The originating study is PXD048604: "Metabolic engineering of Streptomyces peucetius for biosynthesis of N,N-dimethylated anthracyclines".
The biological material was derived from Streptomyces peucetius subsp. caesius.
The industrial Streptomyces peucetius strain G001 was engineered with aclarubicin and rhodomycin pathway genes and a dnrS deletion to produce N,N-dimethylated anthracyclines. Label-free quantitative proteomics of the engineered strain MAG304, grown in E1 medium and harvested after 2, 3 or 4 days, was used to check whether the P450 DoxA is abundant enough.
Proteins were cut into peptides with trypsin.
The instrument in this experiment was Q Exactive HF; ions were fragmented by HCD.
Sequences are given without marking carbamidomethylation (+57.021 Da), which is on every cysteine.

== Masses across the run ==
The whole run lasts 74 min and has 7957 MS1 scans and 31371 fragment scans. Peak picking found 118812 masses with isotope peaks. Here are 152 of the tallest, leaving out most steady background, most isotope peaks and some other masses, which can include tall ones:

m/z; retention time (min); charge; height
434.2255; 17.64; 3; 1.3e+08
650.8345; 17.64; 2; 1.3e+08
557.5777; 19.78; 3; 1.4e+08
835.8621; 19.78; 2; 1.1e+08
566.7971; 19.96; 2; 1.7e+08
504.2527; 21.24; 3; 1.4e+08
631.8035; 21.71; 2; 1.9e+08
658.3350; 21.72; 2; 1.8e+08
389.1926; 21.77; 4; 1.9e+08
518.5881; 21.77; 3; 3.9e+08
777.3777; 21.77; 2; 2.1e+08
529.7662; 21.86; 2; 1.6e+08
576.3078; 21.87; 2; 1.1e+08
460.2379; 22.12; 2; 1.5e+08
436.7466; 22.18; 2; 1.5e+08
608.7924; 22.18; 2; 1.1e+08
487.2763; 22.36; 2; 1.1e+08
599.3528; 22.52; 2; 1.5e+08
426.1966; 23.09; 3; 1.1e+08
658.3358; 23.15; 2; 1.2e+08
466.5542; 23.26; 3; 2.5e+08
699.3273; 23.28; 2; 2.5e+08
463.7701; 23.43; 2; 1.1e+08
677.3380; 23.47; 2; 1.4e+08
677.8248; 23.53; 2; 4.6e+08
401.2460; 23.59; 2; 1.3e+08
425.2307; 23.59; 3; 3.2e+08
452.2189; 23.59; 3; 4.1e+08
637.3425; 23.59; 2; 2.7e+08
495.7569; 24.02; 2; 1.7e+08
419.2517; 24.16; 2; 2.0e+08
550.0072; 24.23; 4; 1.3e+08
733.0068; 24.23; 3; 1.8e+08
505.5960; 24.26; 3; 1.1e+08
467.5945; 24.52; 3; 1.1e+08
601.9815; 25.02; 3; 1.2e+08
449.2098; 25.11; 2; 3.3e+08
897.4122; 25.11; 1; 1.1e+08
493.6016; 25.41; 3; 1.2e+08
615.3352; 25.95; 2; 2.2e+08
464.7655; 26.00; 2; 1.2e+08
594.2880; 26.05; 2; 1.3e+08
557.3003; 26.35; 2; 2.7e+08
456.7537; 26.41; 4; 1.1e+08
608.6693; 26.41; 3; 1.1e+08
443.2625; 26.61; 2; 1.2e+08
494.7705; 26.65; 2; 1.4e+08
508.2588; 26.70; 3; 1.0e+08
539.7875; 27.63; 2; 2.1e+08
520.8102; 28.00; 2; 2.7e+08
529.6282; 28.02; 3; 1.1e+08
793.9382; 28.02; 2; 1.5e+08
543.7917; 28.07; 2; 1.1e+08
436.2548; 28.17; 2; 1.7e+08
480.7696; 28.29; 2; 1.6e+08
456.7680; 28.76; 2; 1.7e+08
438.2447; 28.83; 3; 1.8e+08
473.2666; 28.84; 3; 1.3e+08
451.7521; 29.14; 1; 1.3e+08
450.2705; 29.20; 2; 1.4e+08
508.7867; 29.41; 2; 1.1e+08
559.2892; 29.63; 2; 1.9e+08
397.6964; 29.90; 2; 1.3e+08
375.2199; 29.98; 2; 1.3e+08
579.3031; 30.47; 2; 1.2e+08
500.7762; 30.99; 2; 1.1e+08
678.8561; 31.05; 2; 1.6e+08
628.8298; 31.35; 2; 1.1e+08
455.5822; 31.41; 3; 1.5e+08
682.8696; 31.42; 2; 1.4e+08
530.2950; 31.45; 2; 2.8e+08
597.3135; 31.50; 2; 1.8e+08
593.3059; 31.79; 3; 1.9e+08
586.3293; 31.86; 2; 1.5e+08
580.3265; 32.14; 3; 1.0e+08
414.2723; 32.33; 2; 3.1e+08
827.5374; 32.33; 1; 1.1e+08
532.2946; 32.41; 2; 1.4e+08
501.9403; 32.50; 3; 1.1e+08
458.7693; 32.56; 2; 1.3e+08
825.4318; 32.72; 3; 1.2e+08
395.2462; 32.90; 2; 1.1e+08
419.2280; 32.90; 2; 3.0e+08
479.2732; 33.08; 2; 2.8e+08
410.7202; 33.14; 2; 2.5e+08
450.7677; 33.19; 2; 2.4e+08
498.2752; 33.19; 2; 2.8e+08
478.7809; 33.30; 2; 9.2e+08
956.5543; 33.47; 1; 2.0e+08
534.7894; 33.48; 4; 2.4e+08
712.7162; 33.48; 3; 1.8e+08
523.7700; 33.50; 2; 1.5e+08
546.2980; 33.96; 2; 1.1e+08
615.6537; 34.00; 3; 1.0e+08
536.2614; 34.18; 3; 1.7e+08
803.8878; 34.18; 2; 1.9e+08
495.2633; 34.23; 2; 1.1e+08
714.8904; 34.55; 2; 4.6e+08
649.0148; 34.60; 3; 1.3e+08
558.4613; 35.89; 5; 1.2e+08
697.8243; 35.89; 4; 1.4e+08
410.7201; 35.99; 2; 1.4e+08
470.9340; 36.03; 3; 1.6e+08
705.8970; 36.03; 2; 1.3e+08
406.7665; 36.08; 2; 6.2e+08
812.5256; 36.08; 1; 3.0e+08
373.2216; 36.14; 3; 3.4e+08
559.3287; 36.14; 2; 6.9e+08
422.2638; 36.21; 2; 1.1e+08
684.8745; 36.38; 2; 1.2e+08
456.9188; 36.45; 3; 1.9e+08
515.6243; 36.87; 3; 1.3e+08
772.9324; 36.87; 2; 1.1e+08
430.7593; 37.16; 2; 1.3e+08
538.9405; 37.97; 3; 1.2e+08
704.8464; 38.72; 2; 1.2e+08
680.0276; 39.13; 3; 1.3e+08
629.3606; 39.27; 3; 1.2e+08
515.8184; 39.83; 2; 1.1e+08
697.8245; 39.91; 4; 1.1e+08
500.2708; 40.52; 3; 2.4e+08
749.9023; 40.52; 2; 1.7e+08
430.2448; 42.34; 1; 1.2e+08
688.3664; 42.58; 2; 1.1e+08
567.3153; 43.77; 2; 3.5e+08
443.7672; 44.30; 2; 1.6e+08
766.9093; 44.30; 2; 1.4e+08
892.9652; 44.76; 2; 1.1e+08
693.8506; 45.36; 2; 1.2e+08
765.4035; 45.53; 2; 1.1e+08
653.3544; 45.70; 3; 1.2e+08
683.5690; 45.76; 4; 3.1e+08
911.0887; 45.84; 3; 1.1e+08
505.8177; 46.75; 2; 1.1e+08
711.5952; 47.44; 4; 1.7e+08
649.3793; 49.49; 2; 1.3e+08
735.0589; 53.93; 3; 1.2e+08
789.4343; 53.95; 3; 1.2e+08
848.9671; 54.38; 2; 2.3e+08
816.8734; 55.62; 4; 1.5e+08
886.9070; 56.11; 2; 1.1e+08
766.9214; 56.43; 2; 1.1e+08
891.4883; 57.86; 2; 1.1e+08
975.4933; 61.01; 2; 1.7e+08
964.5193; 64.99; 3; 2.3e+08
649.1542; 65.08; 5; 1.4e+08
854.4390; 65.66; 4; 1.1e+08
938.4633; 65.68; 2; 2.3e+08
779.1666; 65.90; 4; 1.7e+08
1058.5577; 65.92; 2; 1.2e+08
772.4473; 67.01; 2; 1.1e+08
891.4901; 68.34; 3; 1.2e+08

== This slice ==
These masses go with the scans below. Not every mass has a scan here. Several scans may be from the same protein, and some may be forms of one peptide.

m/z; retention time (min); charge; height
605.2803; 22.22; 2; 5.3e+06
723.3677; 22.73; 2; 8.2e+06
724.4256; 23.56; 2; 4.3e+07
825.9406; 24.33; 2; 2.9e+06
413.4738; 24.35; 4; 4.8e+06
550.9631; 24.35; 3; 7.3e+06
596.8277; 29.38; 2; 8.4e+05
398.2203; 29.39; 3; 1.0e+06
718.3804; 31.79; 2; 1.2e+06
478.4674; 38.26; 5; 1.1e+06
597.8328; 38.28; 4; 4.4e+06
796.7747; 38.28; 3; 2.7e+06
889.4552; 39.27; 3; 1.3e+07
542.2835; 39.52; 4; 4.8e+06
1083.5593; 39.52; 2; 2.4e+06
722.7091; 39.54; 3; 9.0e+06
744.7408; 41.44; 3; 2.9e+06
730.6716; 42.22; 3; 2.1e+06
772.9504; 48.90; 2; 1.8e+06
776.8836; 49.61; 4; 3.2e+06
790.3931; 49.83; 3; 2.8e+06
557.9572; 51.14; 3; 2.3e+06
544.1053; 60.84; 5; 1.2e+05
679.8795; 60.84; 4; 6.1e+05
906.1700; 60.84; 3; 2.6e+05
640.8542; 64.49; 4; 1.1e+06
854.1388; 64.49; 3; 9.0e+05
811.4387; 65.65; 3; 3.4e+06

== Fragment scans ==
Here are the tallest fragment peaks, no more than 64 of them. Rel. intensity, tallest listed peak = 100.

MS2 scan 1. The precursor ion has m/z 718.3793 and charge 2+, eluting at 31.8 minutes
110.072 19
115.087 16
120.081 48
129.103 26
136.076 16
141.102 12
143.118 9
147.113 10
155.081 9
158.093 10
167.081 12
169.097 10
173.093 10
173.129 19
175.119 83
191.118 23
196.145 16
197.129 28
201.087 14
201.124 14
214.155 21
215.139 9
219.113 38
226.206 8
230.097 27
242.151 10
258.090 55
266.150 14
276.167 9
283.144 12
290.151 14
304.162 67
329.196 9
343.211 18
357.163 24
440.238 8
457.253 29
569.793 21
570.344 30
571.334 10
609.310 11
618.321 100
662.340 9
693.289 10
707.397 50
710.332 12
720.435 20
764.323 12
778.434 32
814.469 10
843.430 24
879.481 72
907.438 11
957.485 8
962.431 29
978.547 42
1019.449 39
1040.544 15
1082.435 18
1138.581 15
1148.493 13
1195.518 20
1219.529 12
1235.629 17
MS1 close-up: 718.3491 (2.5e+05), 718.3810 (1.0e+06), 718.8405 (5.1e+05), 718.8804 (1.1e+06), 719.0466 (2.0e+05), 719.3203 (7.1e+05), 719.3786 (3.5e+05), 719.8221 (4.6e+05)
Best hit: LSPCVTAHLNPAR - 99%
Identified fragments: 175.119 [y1] | 343.211 [y3] | 457.253 [y4] | 707.397 [y6] | 778.434 [y7] | 879.481 [y8] | 978.547 [y9] | 1138.581 [y10] | 569.793 [y10++] | 1235.629 [y11] | 618.321 [y11++] | 201.124 [b2] | 158.093 [y1-NH3] | 609.310 [y11-H2O++] | 173.129 [a2] | 141.102 [PA-CO internal] | 155.081 [TA-H2O internal] | 169.097 [PA internal] | 173.093 [TA internal] | 230.097 [PC-CO internal] | 258.090 [PC internal] | 357.163 [PCV internal] | 110.072 [imm H]
Probably co-isolated: FAAEGPTAEEMER [z=2] - 219.113 [b2] | 290.151 [b3] | 304.162 [y2] | 693.289 [y5] | 764.323 [y6] | 962.431 [y8] | 1019.449 [y9] | 1148.493 [y10] | 1219.529 [y11]

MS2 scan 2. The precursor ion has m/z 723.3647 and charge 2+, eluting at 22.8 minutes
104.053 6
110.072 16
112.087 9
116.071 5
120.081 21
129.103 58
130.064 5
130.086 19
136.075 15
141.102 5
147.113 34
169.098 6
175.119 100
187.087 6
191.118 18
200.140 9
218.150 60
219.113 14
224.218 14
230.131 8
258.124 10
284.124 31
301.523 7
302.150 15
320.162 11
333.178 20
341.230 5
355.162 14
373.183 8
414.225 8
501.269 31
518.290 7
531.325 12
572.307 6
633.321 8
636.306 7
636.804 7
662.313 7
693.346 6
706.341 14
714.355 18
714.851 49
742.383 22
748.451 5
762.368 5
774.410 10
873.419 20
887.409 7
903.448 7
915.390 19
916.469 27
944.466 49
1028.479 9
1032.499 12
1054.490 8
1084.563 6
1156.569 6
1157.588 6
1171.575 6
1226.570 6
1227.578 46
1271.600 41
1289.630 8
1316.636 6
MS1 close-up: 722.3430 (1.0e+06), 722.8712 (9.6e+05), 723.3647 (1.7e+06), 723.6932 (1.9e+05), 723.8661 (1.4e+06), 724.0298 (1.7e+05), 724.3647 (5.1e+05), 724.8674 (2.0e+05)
Best hit: AWREENELKDR - 99%
Identified fragments: 175.119 [y1] | 531.325 [y4] | 774.410 [y6] | 903.448 [y7] | 1032.499 [y8] | 258.124 [b2] | 414.225 [b3] | 915.390 [b7] | 1028.479 [b8] | 1156.569 [b9] | 1271.600 [b10] | 636.306 [b10++] | 1171.575 [y9-NH3] | 230.131 [a2] | 714.355 [p-H2O++] | 714.851 [p-NH3++] | 112.087 [imm R-NH3] | 636.804 [b10++ isotope]

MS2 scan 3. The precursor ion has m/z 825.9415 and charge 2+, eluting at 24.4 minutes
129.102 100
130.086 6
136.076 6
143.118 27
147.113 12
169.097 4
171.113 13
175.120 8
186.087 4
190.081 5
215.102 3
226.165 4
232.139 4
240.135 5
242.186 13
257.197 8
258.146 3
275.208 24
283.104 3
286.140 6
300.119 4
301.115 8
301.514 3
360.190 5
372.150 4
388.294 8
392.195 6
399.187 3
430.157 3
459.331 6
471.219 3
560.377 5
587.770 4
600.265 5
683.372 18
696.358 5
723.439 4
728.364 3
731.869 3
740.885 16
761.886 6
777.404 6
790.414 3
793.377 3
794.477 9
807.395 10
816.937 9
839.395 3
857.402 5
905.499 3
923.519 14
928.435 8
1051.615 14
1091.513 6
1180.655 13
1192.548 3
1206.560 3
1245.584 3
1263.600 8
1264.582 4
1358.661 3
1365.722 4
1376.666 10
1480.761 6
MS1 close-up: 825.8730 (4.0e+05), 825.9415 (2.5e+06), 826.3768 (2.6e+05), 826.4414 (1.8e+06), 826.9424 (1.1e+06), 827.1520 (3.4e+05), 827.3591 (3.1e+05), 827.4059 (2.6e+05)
Best hit: AVDGQEKEAYTALKK - 99%
Identified fragments: 147.113 [y1] | 275.208 [y2] | 388.294 [y3] | 459.331 [y4] | 560.377 [y5] | 723.439 [y6] | 794.477 [y7] | 923.519 [y8] | 1051.615 [y9] | 1180.655 [y10] | 1365.722 [y12] | 683.372 [y12++] | 1480.761 [y13] | 740.885 [y13++] | 790.414 [y14++] | 171.113 [b2] | 286.140 [b3] | 471.219 [b5] | 600.265 [b6] | 728.364 [b7] | 857.402 [b8] | 928.435 [b9] | 1091.513 [b10] | 1192.548 [b11] | 1263.600 [b12] | 1376.666 [b13] | 129.102 [y1-H2O] | 130.086 [y1-NH3] | 257.197 [y2-H2O] | 905.499 [y8-H2O] | 839.395 [b8-H2O] | 587.770 [b11-H2O++] | 1245.584 [b12-H2O] | 1358.661 [b13-H2O] | 143.118 [a2] | 258.146 [a3] | 816.937 [p-H2O++] | 186.087 [GQ internal] | 215.102 [VD internal] | 242.186 [LK internal] | 301.115 [DGQ internal] | 430.157 [DGQE internal] | 136.076 [imm Y]

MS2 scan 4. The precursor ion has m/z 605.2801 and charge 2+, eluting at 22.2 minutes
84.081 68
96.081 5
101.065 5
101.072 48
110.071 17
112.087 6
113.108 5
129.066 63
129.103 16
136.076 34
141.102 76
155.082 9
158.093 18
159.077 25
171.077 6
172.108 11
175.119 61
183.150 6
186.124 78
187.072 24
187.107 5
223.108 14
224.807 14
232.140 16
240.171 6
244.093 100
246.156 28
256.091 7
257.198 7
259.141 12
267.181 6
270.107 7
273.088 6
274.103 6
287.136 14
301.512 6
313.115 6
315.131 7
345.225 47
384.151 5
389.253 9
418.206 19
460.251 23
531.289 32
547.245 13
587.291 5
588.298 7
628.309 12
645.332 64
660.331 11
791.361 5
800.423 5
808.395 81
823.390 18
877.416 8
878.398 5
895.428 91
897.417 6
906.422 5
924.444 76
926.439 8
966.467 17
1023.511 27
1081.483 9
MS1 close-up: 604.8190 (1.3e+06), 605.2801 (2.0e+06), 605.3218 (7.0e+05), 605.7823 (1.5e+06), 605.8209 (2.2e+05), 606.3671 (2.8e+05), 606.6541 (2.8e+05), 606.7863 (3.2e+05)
Best hit: GADASYNADVAR - 99%
Identified fragments: 175.119 [y1] | 246.156 [y2] | 345.225 [y3] | 460.251 [y4] | 531.289 [y5] | 645.332 [y6] | 808.395 [y7] | 895.428 [y8] | 966.467 [y9] | 1081.483 [y10] | 129.066 [b2] | 244.093 [b3] | 315.131 [b4] | 158.093 [y1-NH3] | 628.309 [y6-NH3] | 877.416 [y8-H2O] | 878.398 [y8-NH3] | 384.151 [b5-H2O] | 101.072 [a2] | 287.136 [a4] | 159.077 [AS internal] | 187.072 [AD internal] | 256.091 [DAS-H2O internal] | 274.103 [DAS internal] | 112.087 [imm R-NH3] | 136.076 [imm Y]

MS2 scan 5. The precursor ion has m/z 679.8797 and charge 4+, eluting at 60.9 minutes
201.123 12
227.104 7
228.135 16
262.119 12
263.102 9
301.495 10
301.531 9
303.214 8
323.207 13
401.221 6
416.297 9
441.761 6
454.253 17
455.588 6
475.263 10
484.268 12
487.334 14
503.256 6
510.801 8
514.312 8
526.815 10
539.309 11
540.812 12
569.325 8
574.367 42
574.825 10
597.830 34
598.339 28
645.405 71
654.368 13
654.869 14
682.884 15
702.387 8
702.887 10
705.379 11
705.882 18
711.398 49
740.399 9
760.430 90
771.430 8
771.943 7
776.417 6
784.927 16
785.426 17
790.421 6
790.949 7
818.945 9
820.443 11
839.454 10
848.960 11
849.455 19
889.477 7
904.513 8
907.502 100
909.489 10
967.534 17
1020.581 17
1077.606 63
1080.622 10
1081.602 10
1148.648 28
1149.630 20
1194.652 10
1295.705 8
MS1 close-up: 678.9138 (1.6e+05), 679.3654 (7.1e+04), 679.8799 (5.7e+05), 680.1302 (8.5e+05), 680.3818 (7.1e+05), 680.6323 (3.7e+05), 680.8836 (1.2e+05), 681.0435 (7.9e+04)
Best hit: KTQRPEVAGLGGLGGFAGLFDASALKR - 99%
Identified fragments: 303.214 [y2] | 416.297 [y3] | 487.334 [y4] | 574.367 [y5] | 645.405 [y6] | 323.207 [y6++] | 760.430 [y7] | 907.502 [y8] | 454.253 [y8++] | 1020.581 [y9] | 510.801 [y9++] | 1077.606 [y10] | 539.309 [y10++] | 1148.648 [y11] | 574.825 [y11++] | 1295.705 [y12] | 705.379 [y14++] | 790.421 [y16++] | 818.945 [y17++] | 514.312 [b4] | 740.399 [b6] | 967.534 [b9] | 484.268 [b9++] | 1080.622 [b10] | 540.812 [b10++] | 569.325 [b11++] | 1194.652 [b12] | 597.830 [b12++] | 654.368 [b13++] | 682.884 [b14++] | 455.588 [b14+++] | 711.398 [b15++] | 784.927 [b16++] | 820.443 [b17++] | 848.960 [b18++] | 889.477 [y8-H2O] | 475.263 [b9-H2O++] | 702.387 [b15-H2O++] | 702.887 [b15-NH3++] | 776.417 [b16-NH3++] | 227.104 [PE internal] | 228.135 [VAG internal] | 262.119 [GGF internal] | 263.102 [FD internal] | 654.869 [b13++ isotope] | 705.882 [y14++ isotope] | 785.426 [b16++ isotope] | 849.455 [b18++ isotope]

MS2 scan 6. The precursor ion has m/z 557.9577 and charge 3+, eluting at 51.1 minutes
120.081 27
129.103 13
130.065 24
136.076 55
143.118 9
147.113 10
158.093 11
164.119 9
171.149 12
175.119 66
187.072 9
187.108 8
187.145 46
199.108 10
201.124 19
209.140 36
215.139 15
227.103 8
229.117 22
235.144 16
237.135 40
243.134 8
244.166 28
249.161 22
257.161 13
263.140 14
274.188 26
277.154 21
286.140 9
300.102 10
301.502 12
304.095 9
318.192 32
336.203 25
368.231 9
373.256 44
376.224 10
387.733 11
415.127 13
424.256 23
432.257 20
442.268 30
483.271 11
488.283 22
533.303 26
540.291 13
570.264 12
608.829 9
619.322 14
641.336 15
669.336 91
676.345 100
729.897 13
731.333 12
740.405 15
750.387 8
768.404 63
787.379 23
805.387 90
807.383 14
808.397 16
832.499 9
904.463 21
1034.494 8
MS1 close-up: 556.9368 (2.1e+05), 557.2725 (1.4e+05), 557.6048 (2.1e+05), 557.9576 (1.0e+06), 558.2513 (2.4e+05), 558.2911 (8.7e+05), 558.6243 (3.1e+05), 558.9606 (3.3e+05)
Best hit: HVVFGEVVEGMDVVR - 99%
Identified fragments: 175.119 [y1] | 274.188 [y2] | 373.256 [y3] | 488.283 [y4] | 619.322 [y5] | 676.345 [y6] | 805.387 [y7] | 904.463 [y8] | 237.135 [b2] | 336.203 [b3] | 483.271 [b4] | 540.291 [b5] | 669.336 [b6] | 768.404 [b7] | 158.093 [y1-NH3] | 257.161 [y2-NH3] | 787.379 [y7-H2O] | 318.192 [b3-H2O] | 750.387 [b7-H2O] | 209.140 [a2] | 740.405 [a7] | 187.072 [GE internal] | 201.124 [EV-CO internal] | 229.117 [EV internal] | 286.140 [GEV internal] | 304.095 [GMD internal] | 120.081 [imm F]

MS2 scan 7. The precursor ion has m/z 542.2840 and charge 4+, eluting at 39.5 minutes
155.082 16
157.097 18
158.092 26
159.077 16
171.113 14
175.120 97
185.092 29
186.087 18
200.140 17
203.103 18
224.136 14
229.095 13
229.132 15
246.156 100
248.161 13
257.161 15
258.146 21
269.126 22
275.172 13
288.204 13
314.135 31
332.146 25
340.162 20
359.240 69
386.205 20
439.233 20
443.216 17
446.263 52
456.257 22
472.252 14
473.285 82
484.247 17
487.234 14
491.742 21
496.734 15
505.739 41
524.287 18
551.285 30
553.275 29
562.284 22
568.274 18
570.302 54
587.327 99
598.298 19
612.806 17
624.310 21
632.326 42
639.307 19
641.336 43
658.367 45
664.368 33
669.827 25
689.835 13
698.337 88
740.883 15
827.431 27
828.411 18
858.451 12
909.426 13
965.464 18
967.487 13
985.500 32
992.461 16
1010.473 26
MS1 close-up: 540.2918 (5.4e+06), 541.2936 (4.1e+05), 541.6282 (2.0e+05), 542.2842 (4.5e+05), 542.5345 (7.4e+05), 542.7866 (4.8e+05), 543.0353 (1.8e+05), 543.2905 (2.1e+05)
Best hit: TTEVHAFSHITGGGLANNLAR - 99%
Identified fragments: 175.120 [y1] | 246.156 [y2] | 359.240 [y3] | 473.285 [y4] | 587.327 [y5] | 658.367 [y6] | 203.103 [b2] | 332.146 [b3] | 568.274 [b5] | 639.307 [b6] | 1010.473 [b9] | 505.739 [b9++] | 562.284 [b10++] | 612.806 [b11++] | 669.827 [b13++] | 698.337 [b14++] | 158.092 [y1-NH3] | 229.132 [y2-NH3] | 456.257 [y4-NH3] | 570.302 [y5-NH3] | 641.336 [y6-NH3] | 185.092 [b2-H2O] | 314.135 [b3-H2O] | 992.461 [b9-H2O] | 496.734 [b9-H2O++] | 553.275 [b10-H2O++] | 159.077 [TG internal] | 171.113 [GL internal] | 186.087 [AN internal] | 229.095 [NN internal] | 439.233 [SHIT internal]

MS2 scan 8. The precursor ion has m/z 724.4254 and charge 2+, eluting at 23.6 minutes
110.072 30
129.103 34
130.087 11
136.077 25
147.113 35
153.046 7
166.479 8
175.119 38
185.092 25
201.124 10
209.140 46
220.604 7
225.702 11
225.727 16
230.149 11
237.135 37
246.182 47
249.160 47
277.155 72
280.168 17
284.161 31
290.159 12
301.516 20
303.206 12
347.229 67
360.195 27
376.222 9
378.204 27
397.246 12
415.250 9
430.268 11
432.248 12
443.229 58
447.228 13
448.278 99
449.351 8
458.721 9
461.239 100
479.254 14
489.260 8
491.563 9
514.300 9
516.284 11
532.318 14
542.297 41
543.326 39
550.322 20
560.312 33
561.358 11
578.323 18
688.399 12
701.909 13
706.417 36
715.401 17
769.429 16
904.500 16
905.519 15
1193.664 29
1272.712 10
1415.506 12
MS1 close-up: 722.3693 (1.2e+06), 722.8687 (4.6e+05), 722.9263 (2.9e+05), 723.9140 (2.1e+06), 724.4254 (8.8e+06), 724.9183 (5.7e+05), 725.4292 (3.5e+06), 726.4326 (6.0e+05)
Best hit: no confident match

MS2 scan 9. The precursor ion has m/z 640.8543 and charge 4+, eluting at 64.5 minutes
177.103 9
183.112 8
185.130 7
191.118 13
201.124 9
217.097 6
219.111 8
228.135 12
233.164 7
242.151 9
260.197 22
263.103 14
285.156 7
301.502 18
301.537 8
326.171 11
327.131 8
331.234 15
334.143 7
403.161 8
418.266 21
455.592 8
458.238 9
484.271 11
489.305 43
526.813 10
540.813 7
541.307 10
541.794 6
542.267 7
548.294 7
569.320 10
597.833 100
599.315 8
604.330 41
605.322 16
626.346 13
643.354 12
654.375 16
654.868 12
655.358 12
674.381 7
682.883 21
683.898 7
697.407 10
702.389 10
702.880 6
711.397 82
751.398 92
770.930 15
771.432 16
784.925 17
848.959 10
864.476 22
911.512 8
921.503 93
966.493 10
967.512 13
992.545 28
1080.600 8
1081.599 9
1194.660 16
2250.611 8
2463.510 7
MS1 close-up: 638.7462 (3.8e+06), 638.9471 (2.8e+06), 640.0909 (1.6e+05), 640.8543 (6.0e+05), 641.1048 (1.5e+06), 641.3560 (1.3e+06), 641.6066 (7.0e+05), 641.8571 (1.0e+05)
Relative to scan 5, the neutral mass is about 156.10 Da lighter. Shared peaks include that scan's b12, b12++, b13++, b14++, b14+++, b15++, b16++ and b18++. Moved by the same mass: that scan's y3 to 260.197 (y2 here), y4 to 331.234 (y3 here), y5 to 418.266 (y4 here), y6 to 489.305 (y5 here), y7 to 604.330 (y6 here).
Best hit: KTQRPEVAGLGGLGGFAGLFDASALK - 99%
Identified fragments: 260.197 [y2] | 331.234 [y3] | 418.266 [y4] | 489.305 [y5] | 604.330 [y6] | 751.398 [y7] | 864.476 [y8] | 921.503 [y9] | 992.545 [y10] | 484.271 [b9++] | 540.813 [b10++] | 569.320 [b11++] | 1194.660 [b12] | 597.833 [b12++] | 654.375 [b13++] | 682.883 [b14++] | 455.592 [b14+++] | 711.397 [b15++] | 784.925 [b16++] | 848.959 [b18++] | 201.124 [y4-NH3++] | 702.389 [b15-H2O++] | 702.880 [b15-NH3++] | 185.130 [AL internal] | 191.118 [FA-CO internal] | 219.111 [FA internal] | 228.135 [VAG internal] | 242.151 [AGL internal] | 263.103 [FD internal] | 285.156 [GLGG internal] | 326.171 [PEV internal]

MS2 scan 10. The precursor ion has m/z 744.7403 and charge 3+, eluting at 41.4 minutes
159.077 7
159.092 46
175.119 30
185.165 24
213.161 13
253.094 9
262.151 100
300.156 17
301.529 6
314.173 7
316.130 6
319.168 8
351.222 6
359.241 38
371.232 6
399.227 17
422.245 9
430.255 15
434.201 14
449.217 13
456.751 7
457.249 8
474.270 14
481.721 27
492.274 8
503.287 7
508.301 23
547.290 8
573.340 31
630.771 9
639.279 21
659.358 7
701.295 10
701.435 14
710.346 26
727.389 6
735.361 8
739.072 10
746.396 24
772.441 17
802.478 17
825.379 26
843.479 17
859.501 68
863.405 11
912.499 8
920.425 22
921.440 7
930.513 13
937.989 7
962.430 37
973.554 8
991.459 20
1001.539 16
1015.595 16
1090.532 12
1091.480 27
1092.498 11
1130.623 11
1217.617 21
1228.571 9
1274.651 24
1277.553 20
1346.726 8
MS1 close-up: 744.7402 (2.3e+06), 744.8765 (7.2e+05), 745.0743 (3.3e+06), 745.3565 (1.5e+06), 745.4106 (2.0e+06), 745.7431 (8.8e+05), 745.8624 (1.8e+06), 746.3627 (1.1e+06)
Best hit: YERPLLASATDGVGTKVDIAR - 99%
Identified fragments: 175.119 [y1] | 359.241 [y3] | 474.270 [y4] | 573.340 [y5] | 701.435 [y6] | 351.222 [y6++] | 802.478 [y7] | 859.501 [y8] | 430.255 [y8++] | 1015.595 [y10] | 508.301 [y10++] | 1130.623 [y11] | 449.217 [b3] | 659.358 [b5] | 772.441 [b6] | 843.479 [b7] | 422.245 [b7++] | 930.513 [b8] | 1001.539 [b9] | 1217.617 [b11] | 1274.651 [b12] | 457.249 [y4-NH3] | 912.499 [b8-H2O] | 456.751 [b8-H2O++] | 492.274 [b9-H2O++] | 973.554 [a9] | 739.072 [p-NH3+++] | 159.077 [AS internal]
Probably co-isolated: ADLVVAGPGQFDSGR [z=2] - 300.156 [b3] | 399.227 [b4] | 434.201 [y4] | 863.405 [y8] | 920.425 [y9] | 991.459 [y10] | 1090.532 [y11]

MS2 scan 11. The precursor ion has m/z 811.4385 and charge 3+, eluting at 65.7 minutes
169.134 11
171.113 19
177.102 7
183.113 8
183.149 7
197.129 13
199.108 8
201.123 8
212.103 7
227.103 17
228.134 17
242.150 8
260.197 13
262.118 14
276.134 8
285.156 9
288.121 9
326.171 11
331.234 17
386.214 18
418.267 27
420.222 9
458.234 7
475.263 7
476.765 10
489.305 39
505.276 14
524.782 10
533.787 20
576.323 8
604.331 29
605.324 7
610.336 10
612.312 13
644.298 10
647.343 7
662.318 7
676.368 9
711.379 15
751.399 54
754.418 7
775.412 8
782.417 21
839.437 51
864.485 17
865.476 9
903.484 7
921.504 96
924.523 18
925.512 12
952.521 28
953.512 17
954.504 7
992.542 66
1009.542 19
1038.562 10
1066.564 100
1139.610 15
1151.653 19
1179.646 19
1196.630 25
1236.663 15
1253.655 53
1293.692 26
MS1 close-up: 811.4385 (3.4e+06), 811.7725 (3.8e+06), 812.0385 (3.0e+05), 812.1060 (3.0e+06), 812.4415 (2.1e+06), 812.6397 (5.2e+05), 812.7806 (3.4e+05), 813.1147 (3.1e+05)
Relative to scan 9, this peptide measures about 128.09 Da lighter. Shared peaks include scan 9's y3, y4, y5, y6, y7, y8, y9 and y10. Moved by the same mass, divided by the ion's charge: scan 9's b9++ to 420.222 (b8++ here), b10++ to 476.765 (b9++ here), b11++ to 505.276 (b10++ here), b12 to 1066.564 (b11 here), b12++ to 533.787 (b11++ here).
Best hit: TQRPEVAGLGGLGGFAGLFDASALK - 99%
Identified fragments: 260.197 [y2] | 331.234 [y3] | 418.267 [y4] | 489.305 [y5] | 604.331 [y6] | 751.399 [y7] | 864.485 [y8] | 921.504 [y9] | 992.542 [y10] | 1139.610 [y11] | 1196.630 [y12] | 1253.655 [y13] | 386.214 [b3] | 612.312 [b5] | 711.379 [b6] | 782.417 [b7] | 839.437 [b8] | 420.222 [b8++] | 952.521 [b9] | 476.765 [b9++] | 1009.542 [b10] | 505.276 [b10++] | 1066.564 [b11] | 533.787 [b11++] | 1179.646 [b12] | 1236.663 [b13] | 1293.692 [b14] | 647.343 [b14++] | 201.123 [y4-NH3++] | 212.103 [b2-H2O] | 524.782 [b11-H2O++] | 754.418 [a7] | 924.523 [a9] | 1151.653 [a12] | 171.113 [VA internal] | 199.108 [PE-CO internal] | 227.103 [PE internal] | 228.134 [VAG internal] | 242.150 [AGL internal] | 262.118 [GGF internal] | 276.134 [GFA internal] | 285.156 [GLGG internal] | 326.171 [PEV internal]

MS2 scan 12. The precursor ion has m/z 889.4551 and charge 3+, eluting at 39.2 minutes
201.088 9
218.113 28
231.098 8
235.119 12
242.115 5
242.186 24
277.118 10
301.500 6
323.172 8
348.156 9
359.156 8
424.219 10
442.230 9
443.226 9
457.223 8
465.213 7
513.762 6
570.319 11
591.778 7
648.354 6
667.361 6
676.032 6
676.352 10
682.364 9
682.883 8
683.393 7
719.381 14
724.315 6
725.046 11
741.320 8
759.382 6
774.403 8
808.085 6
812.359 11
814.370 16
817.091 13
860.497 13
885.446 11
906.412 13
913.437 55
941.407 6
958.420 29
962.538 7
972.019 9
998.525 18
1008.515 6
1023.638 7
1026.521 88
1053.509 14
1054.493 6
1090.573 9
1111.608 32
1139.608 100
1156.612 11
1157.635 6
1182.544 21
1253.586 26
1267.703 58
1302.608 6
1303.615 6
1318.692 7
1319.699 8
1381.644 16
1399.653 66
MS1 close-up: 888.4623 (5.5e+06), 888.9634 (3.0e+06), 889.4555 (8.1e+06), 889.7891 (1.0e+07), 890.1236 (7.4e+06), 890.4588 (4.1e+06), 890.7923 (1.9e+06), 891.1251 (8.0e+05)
Best hit: no confident match

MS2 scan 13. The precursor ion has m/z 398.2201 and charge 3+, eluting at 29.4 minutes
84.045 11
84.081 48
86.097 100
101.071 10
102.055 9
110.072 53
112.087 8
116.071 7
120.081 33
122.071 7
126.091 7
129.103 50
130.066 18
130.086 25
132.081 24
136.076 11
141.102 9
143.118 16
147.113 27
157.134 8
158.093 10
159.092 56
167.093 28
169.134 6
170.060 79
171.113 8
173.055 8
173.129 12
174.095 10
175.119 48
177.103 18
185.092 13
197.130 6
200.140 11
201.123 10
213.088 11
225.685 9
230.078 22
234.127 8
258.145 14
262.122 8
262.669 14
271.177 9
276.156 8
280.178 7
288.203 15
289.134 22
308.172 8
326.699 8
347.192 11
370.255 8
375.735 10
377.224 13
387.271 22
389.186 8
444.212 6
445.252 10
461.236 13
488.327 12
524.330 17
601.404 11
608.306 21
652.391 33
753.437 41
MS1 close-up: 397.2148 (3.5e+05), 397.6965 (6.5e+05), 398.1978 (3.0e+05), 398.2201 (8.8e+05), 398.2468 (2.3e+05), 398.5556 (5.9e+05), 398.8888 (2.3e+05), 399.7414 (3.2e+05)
Best hit: PDGGLTGAHVLR - 99%
Identified fragments: 175.119 [y1] | 288.203 [y2] | 387.271 [y3] | 524.330 [y4] | 262.669 [y4++] | 652.391 [y6] | 326.699 [y6++] | 753.437 [y7] | 377.224 [y7++] | 213.088 [b2] | 158.093 [y1-NH3] | 271.177 [y2-NH3] | 185.092 [a2] | 230.078 [DGG internal] | 308.172 [AHV internal] | 86.097 [imm L/I] | 110.072 [imm H] | 112.087 [imm R-NH3]

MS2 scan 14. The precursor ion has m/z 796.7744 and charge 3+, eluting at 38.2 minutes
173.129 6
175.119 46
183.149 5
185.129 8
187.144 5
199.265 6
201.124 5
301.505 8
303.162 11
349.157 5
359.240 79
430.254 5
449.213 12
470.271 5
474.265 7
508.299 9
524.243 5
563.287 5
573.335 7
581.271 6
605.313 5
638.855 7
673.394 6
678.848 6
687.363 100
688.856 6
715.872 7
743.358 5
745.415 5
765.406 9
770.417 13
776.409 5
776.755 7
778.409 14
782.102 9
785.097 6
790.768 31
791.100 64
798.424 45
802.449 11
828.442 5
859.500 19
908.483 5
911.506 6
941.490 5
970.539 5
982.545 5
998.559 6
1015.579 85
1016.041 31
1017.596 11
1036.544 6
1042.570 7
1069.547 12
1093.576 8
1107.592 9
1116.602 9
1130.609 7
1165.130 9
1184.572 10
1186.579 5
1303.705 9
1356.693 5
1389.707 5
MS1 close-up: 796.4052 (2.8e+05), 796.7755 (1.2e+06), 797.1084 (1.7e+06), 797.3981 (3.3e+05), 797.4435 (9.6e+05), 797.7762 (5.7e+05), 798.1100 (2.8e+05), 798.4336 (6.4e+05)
Against scan 10, the neutral mass is about 156.10 Da heavier. Recurring here: scan 10's y3, y4, y5, y8, y8++, y10, y10++ and y11. Shifted by that mass: that scan's b3 to 605.313 (b4 here).
Best hit: RYERPLLASATDGVGTKVDIAR - 99%
Identified fragments: 175.119 [y1] | 359.240 [y3] | 474.265 [y4] | 573.335 [y5] | 859.500 [y8] | 430.254 [y8++] | 1015.579 [y10] | 508.299 [y10++] | 1130.609 [y11] | 970.539 [y19++] | 1116.602 [y21++] | 449.213 [b3] | 605.313 [b4] | 303.162 [b4++] | 687.363 [b12++] | 715.872 [b13++] | 765.406 [b14++] | 908.483 [b17++] | 1107.592 [b21++] | 998.559 [y10-NH3] | 798.424 [b6-NH3] | 911.506 [b7-NH3] | 982.545 [b8-NH3] | 1356.693 [b12-NH3] | 678.848 [b12-NH3++] | 790.768 [p-H2O+++] | 791.100 [p-NH3+++] | 185.129 [LA internal]

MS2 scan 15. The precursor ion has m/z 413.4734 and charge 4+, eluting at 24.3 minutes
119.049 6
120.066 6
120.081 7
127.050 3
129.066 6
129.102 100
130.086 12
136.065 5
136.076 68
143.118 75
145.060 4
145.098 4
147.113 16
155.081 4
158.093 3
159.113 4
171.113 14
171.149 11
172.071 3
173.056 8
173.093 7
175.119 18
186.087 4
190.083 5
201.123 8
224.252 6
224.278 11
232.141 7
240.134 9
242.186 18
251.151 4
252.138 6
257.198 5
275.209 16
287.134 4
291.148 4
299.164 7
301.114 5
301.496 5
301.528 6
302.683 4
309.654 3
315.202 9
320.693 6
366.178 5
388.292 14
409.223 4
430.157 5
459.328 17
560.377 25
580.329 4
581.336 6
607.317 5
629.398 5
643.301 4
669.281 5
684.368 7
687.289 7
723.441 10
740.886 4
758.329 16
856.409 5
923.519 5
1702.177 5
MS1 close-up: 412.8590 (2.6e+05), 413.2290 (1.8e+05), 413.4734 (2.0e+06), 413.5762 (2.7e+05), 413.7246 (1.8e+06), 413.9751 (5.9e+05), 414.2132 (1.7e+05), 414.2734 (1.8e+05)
Same neutral mass as scan 3, in a different charge state and at about the same time. Shared peaks include that scan's y1, y2, y3, y4, y5, y6, y8 and y13++.
Best hit: AVDGQEKEAYTALKK - 99%
Identified fragments: 147.113 [y1] | 275.209 [y2] | 388.292 [y3] | 459.328 [y4] | 560.377 [y5] | 723.441 [y6] | 923.519 [y8] | 740.886 [y13++] | 171.113 [b2] | 129.102 [y1-H2O] | 130.086 [y1-NH3] | 257.198 [y2-H2O] | 143.118 [a2] | 145.060 [DG-CO internal] | 145.098 [TA-CO internal] | 155.081 [TA-H2O internal] | 158.093 [GQ-CO internal] | 173.056 [DG internal] | 173.093 [TA internal] | 186.087 [GQ internal] | 242.186 [LK internal] | 301.114 [DGQ internal] | 430.157 [DGQE internal] | 136.076 [imm Y]

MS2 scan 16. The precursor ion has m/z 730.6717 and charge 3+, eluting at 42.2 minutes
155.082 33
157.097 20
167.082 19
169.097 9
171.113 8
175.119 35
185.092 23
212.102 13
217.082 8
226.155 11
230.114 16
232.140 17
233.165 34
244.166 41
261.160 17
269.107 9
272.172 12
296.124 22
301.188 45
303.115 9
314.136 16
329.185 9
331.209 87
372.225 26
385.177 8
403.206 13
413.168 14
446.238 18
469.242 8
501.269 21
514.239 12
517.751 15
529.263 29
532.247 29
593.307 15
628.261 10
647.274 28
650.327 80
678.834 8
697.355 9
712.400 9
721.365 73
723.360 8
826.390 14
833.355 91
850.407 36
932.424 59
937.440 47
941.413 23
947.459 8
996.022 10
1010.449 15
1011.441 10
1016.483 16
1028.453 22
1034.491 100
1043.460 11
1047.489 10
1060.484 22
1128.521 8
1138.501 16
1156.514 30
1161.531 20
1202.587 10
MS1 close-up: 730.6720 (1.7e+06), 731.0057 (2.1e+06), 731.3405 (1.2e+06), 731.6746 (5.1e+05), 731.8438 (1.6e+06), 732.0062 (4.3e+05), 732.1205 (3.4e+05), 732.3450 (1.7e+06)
Best hit: FLMHPAEDSQPSEAGFDVGR - 99%
Identified fragments: 175.119 [y1] | 232.140 [y2] | 331.209 [y3] | 446.238 [y4] | 593.307 [y5] | 650.327 [y6] | 721.365 [y7] | 850.407 [y8] | 937.440 [y9] | 1034.491 [y10] | 517.751 [y10++] | 261.160 [b2] | 529.263 [b4] | 697.355 [b6] | 826.390 [b7] | 941.413 [b8] | 1028.453 [b9] | 1156.514 [b10] | 1016.483 [y10-H2O] | 1010.449 [b9-H2O] | 1138.501 [b10-H2O] | 233.165 [a2] | 501.269 [a4] | 1128.521 [a10] | 157.097 [VG internal] | 167.082 [PS-H2O internal] | 169.097 [PA internal] | 185.092 [PS internal] | 217.082 [SE internal] | 269.107 [MH internal] | 296.124 [PSE-H2O internal] | 314.136 [PSE internal] | 413.168 [PAED internal] | 628.261 [PAEDSQ internal]

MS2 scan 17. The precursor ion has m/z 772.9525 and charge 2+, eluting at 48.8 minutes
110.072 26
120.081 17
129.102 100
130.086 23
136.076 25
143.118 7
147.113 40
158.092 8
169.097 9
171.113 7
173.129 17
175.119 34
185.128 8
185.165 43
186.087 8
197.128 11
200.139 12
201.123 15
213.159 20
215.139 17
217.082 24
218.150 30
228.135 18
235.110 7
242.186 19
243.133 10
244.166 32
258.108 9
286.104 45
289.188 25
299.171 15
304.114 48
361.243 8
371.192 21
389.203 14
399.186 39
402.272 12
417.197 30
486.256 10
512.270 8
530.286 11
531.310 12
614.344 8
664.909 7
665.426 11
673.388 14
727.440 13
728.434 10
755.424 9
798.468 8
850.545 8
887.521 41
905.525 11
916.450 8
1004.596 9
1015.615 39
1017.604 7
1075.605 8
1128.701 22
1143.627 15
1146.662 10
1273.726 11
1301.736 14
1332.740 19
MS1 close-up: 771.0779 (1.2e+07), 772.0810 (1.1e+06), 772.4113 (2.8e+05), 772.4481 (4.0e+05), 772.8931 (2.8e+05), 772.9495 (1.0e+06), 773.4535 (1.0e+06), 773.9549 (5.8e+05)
Best hit: TDSIIKLTAAEIAAK - 99%
Identified fragments: 147.113 [y1] | 218.150 [y2] | 289.188 [y3] | 402.272 [y4] | 531.310 [y5] | 673.388 [y7] | 887.521 [y9] | 1015.615 [y10] | 1128.701 [y11] | 664.909 [y13++] | 217.082 [b2] | 304.114 [b3] | 417.197 [b4] | 530.286 [b5] | 1143.627 [b11] | 129.102 [y1-H2O] | 130.086 [y1-NH3] | 200.139 [y2-H2O] | 201.123 [y2-NH3] | 286.104 [b3-H2O] | 399.186 [b4-H2O] | 512.270 [b5-H2O] | 389.203 [a4] | 185.128 [IA internal] | 197.128 [LT-H2O internal] | 215.139 [LT internal] | 242.186 [IK internal] | 243.133 [EI internal]

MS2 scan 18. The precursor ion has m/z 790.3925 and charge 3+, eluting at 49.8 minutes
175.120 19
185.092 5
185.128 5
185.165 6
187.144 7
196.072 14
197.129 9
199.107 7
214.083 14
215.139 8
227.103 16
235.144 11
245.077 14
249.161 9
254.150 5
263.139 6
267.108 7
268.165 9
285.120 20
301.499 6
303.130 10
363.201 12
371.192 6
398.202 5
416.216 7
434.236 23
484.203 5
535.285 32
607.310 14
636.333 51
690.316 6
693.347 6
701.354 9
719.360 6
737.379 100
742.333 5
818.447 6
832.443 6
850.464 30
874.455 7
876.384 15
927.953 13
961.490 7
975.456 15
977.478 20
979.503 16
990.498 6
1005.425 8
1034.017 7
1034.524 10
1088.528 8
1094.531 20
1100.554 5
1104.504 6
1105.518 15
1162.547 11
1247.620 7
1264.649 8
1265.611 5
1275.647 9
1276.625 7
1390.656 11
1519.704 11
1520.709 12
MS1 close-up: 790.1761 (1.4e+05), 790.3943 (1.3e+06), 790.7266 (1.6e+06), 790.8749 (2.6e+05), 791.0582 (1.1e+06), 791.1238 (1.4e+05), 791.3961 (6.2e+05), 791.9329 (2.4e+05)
Best hit: GSSALVFRGDDGLDELTTTATSR - 99%
Identified fragments: 175.120 [y1] | 363.201 [y3] | 434.236 [y4] | 535.285 [y5] | 636.333 [y6] | 737.379 [y7] | 850.464 [y8] | 979.503 [y9] | 1094.531 [y10] | 1264.649 [y12] | 927.953 [y17++] | 977.478 [y18++] | 1034.017 [y19++] | 303.130 [b4] | 416.216 [b5] | 818.447 [b8] | 990.498 [b10] | 1105.518 [b11] | 1162.547 [b12] | 1275.647 [b13] | 1390.656 [b14] | 1519.704 [b15] | 719.360 [y7-H2O] | 832.443 [y8-H2O] | 961.490 [y9-H2O] | 1247.620 [y12-NH3] | 214.083 [b3-H2O] | 285.120 [b4-H2O] | 398.202 [b5-H2O] | 185.128 [AL internal] | 187.144 [LT-CO internal] | 197.129 [LT-H2O internal] | 215.139 [LT internal] | 245.077 [DE internal] | 1034.524 [y19++ isotope] | 1520.709 [b15 isotope]

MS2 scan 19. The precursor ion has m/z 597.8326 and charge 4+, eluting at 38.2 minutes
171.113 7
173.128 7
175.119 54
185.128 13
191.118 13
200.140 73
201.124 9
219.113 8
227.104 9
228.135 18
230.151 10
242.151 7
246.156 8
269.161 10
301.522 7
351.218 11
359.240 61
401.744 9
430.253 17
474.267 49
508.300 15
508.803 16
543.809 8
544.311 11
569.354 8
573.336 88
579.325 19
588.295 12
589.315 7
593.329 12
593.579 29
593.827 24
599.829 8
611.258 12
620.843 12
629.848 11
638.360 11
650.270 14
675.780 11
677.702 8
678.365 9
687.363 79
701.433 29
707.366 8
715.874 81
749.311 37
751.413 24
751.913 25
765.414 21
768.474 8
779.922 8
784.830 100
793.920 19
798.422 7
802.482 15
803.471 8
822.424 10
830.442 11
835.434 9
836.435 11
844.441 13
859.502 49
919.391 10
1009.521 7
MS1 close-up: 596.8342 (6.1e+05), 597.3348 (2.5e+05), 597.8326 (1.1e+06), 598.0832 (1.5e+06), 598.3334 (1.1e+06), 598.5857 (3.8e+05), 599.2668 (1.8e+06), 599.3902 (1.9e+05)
Same neutral mass as scan 14, at another charge and at about the same time. Recurring here: scan 14's b14++, y1, y3, y4, y5, y8, y8++ and y10++.
Best hit: RYERPLLASATDGVGTKVDIAR - 99%
Identified fragments: 175.119 [y1] | 246.156 [y2] | 359.240 [y3] | 474.267 [y4] | 573.336 [y5] | 701.433 [y6] | 351.218 [y6++] | 802.482 [y7] | 401.744 [y7++] | 859.502 [y8] | 430.253 [y8++] | 508.300 [y10++] | 543.809 [b9++] | 579.325 [b10++] | 629.848 [b11++] | 687.363 [b12++] | 715.874 [b13++] | 765.414 [b14++] | 793.920 [b15++] | 844.441 [b16++] | 588.295 [b4-NH3] | 798.422 [b6-NH3] | 620.843 [b11-H2O++] | 678.365 [b12-H2O++] | 707.366 [b13-NH3++] | 835.434 [b16-H2O++] | 593.329 [p-H2O++++] | 593.579 [p-NH3++++] | 185.128 [LA internal] | 230.151 [TK internal] | 508.803 [y10++ isotope] | 593.827 [p-NH3++++ isotope]

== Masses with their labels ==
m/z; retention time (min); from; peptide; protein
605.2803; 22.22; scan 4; GADASYNADVAR; trpD
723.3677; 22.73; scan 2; AWREENELKDR; -
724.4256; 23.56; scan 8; unassigned; -
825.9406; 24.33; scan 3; AVDGQEKEAYTALKK; -
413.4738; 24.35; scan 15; AVDGQEKEAYTALKK; -
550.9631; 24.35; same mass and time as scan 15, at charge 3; AVDGQEKEAYTALKK; -
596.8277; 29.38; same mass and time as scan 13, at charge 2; PDGGLTGAHVLR; -
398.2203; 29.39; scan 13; PDGGLTGAHVLR; -
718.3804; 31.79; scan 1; LSPCVTAHLNPAR; -
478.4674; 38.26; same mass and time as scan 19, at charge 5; RYERPLLASATDGVGTKVDIAR; purM
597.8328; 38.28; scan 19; RYERPLLASATDGVGTKVDIAR; purM
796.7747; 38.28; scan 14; RYERPLLASATDGVGTKVDIAR; purM
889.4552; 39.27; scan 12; unassigned; -
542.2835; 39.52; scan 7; TTEVHAFSHITGGGLANNLAR; purM
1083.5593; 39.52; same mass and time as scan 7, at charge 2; TTEVHAFSHITGGGLANNLAR; purM
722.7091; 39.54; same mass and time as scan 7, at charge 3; TTEVHAFSHITGGGLANNLAR; purM
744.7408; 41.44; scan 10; YERPLLASATDGVGTKVDIAR; purM
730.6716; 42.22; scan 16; FLMHPAEDSQPSEAGFDVGR; TetR/AcrR family transcriptional regulator (A0ABY6I1H1)
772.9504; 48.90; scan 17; TDSIIKLTAAEIAAK; -
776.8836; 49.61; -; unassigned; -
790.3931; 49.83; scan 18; GSSALVFRGDDGLDELTTTATSR; trpD
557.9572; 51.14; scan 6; HVVFGEVVEGMDVVR; -
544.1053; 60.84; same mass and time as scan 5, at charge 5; KTQRPEVAGLGGLGGFAGLFDASALKR; purM
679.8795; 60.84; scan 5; KTQRPEVAGLGGLGGFAGLFDASALKR; purM
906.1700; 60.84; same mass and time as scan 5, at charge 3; KTQRPEVAGLGGLGGFAGLFDASALKR; purM
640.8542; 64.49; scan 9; KTQRPEVAGLGGLGGFAGLFDASALK; purM
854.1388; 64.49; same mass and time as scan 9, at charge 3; KTQRPEVAGLGGLGGFAGLFDASALK; purM
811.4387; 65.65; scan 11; TQRPEVAGLGGLGGFAGLFDASALK; purM

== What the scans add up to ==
- Scans 4 and 18: 2 peptides of Anthranilate phosphoribosyltransferase (trpD, A0ABY6I760). These scans cover residues 225-247 and 278-289 of its 354 residues.
- Scans 5, 7, 9, 10, 11, 14 and 19: 6 peptides of Phosphoribosylformylglycinamidine cyclo-ligase (purM, A0ABY6I8B9). These scans cover residues 41-88 and 254-274 of its 367 residues.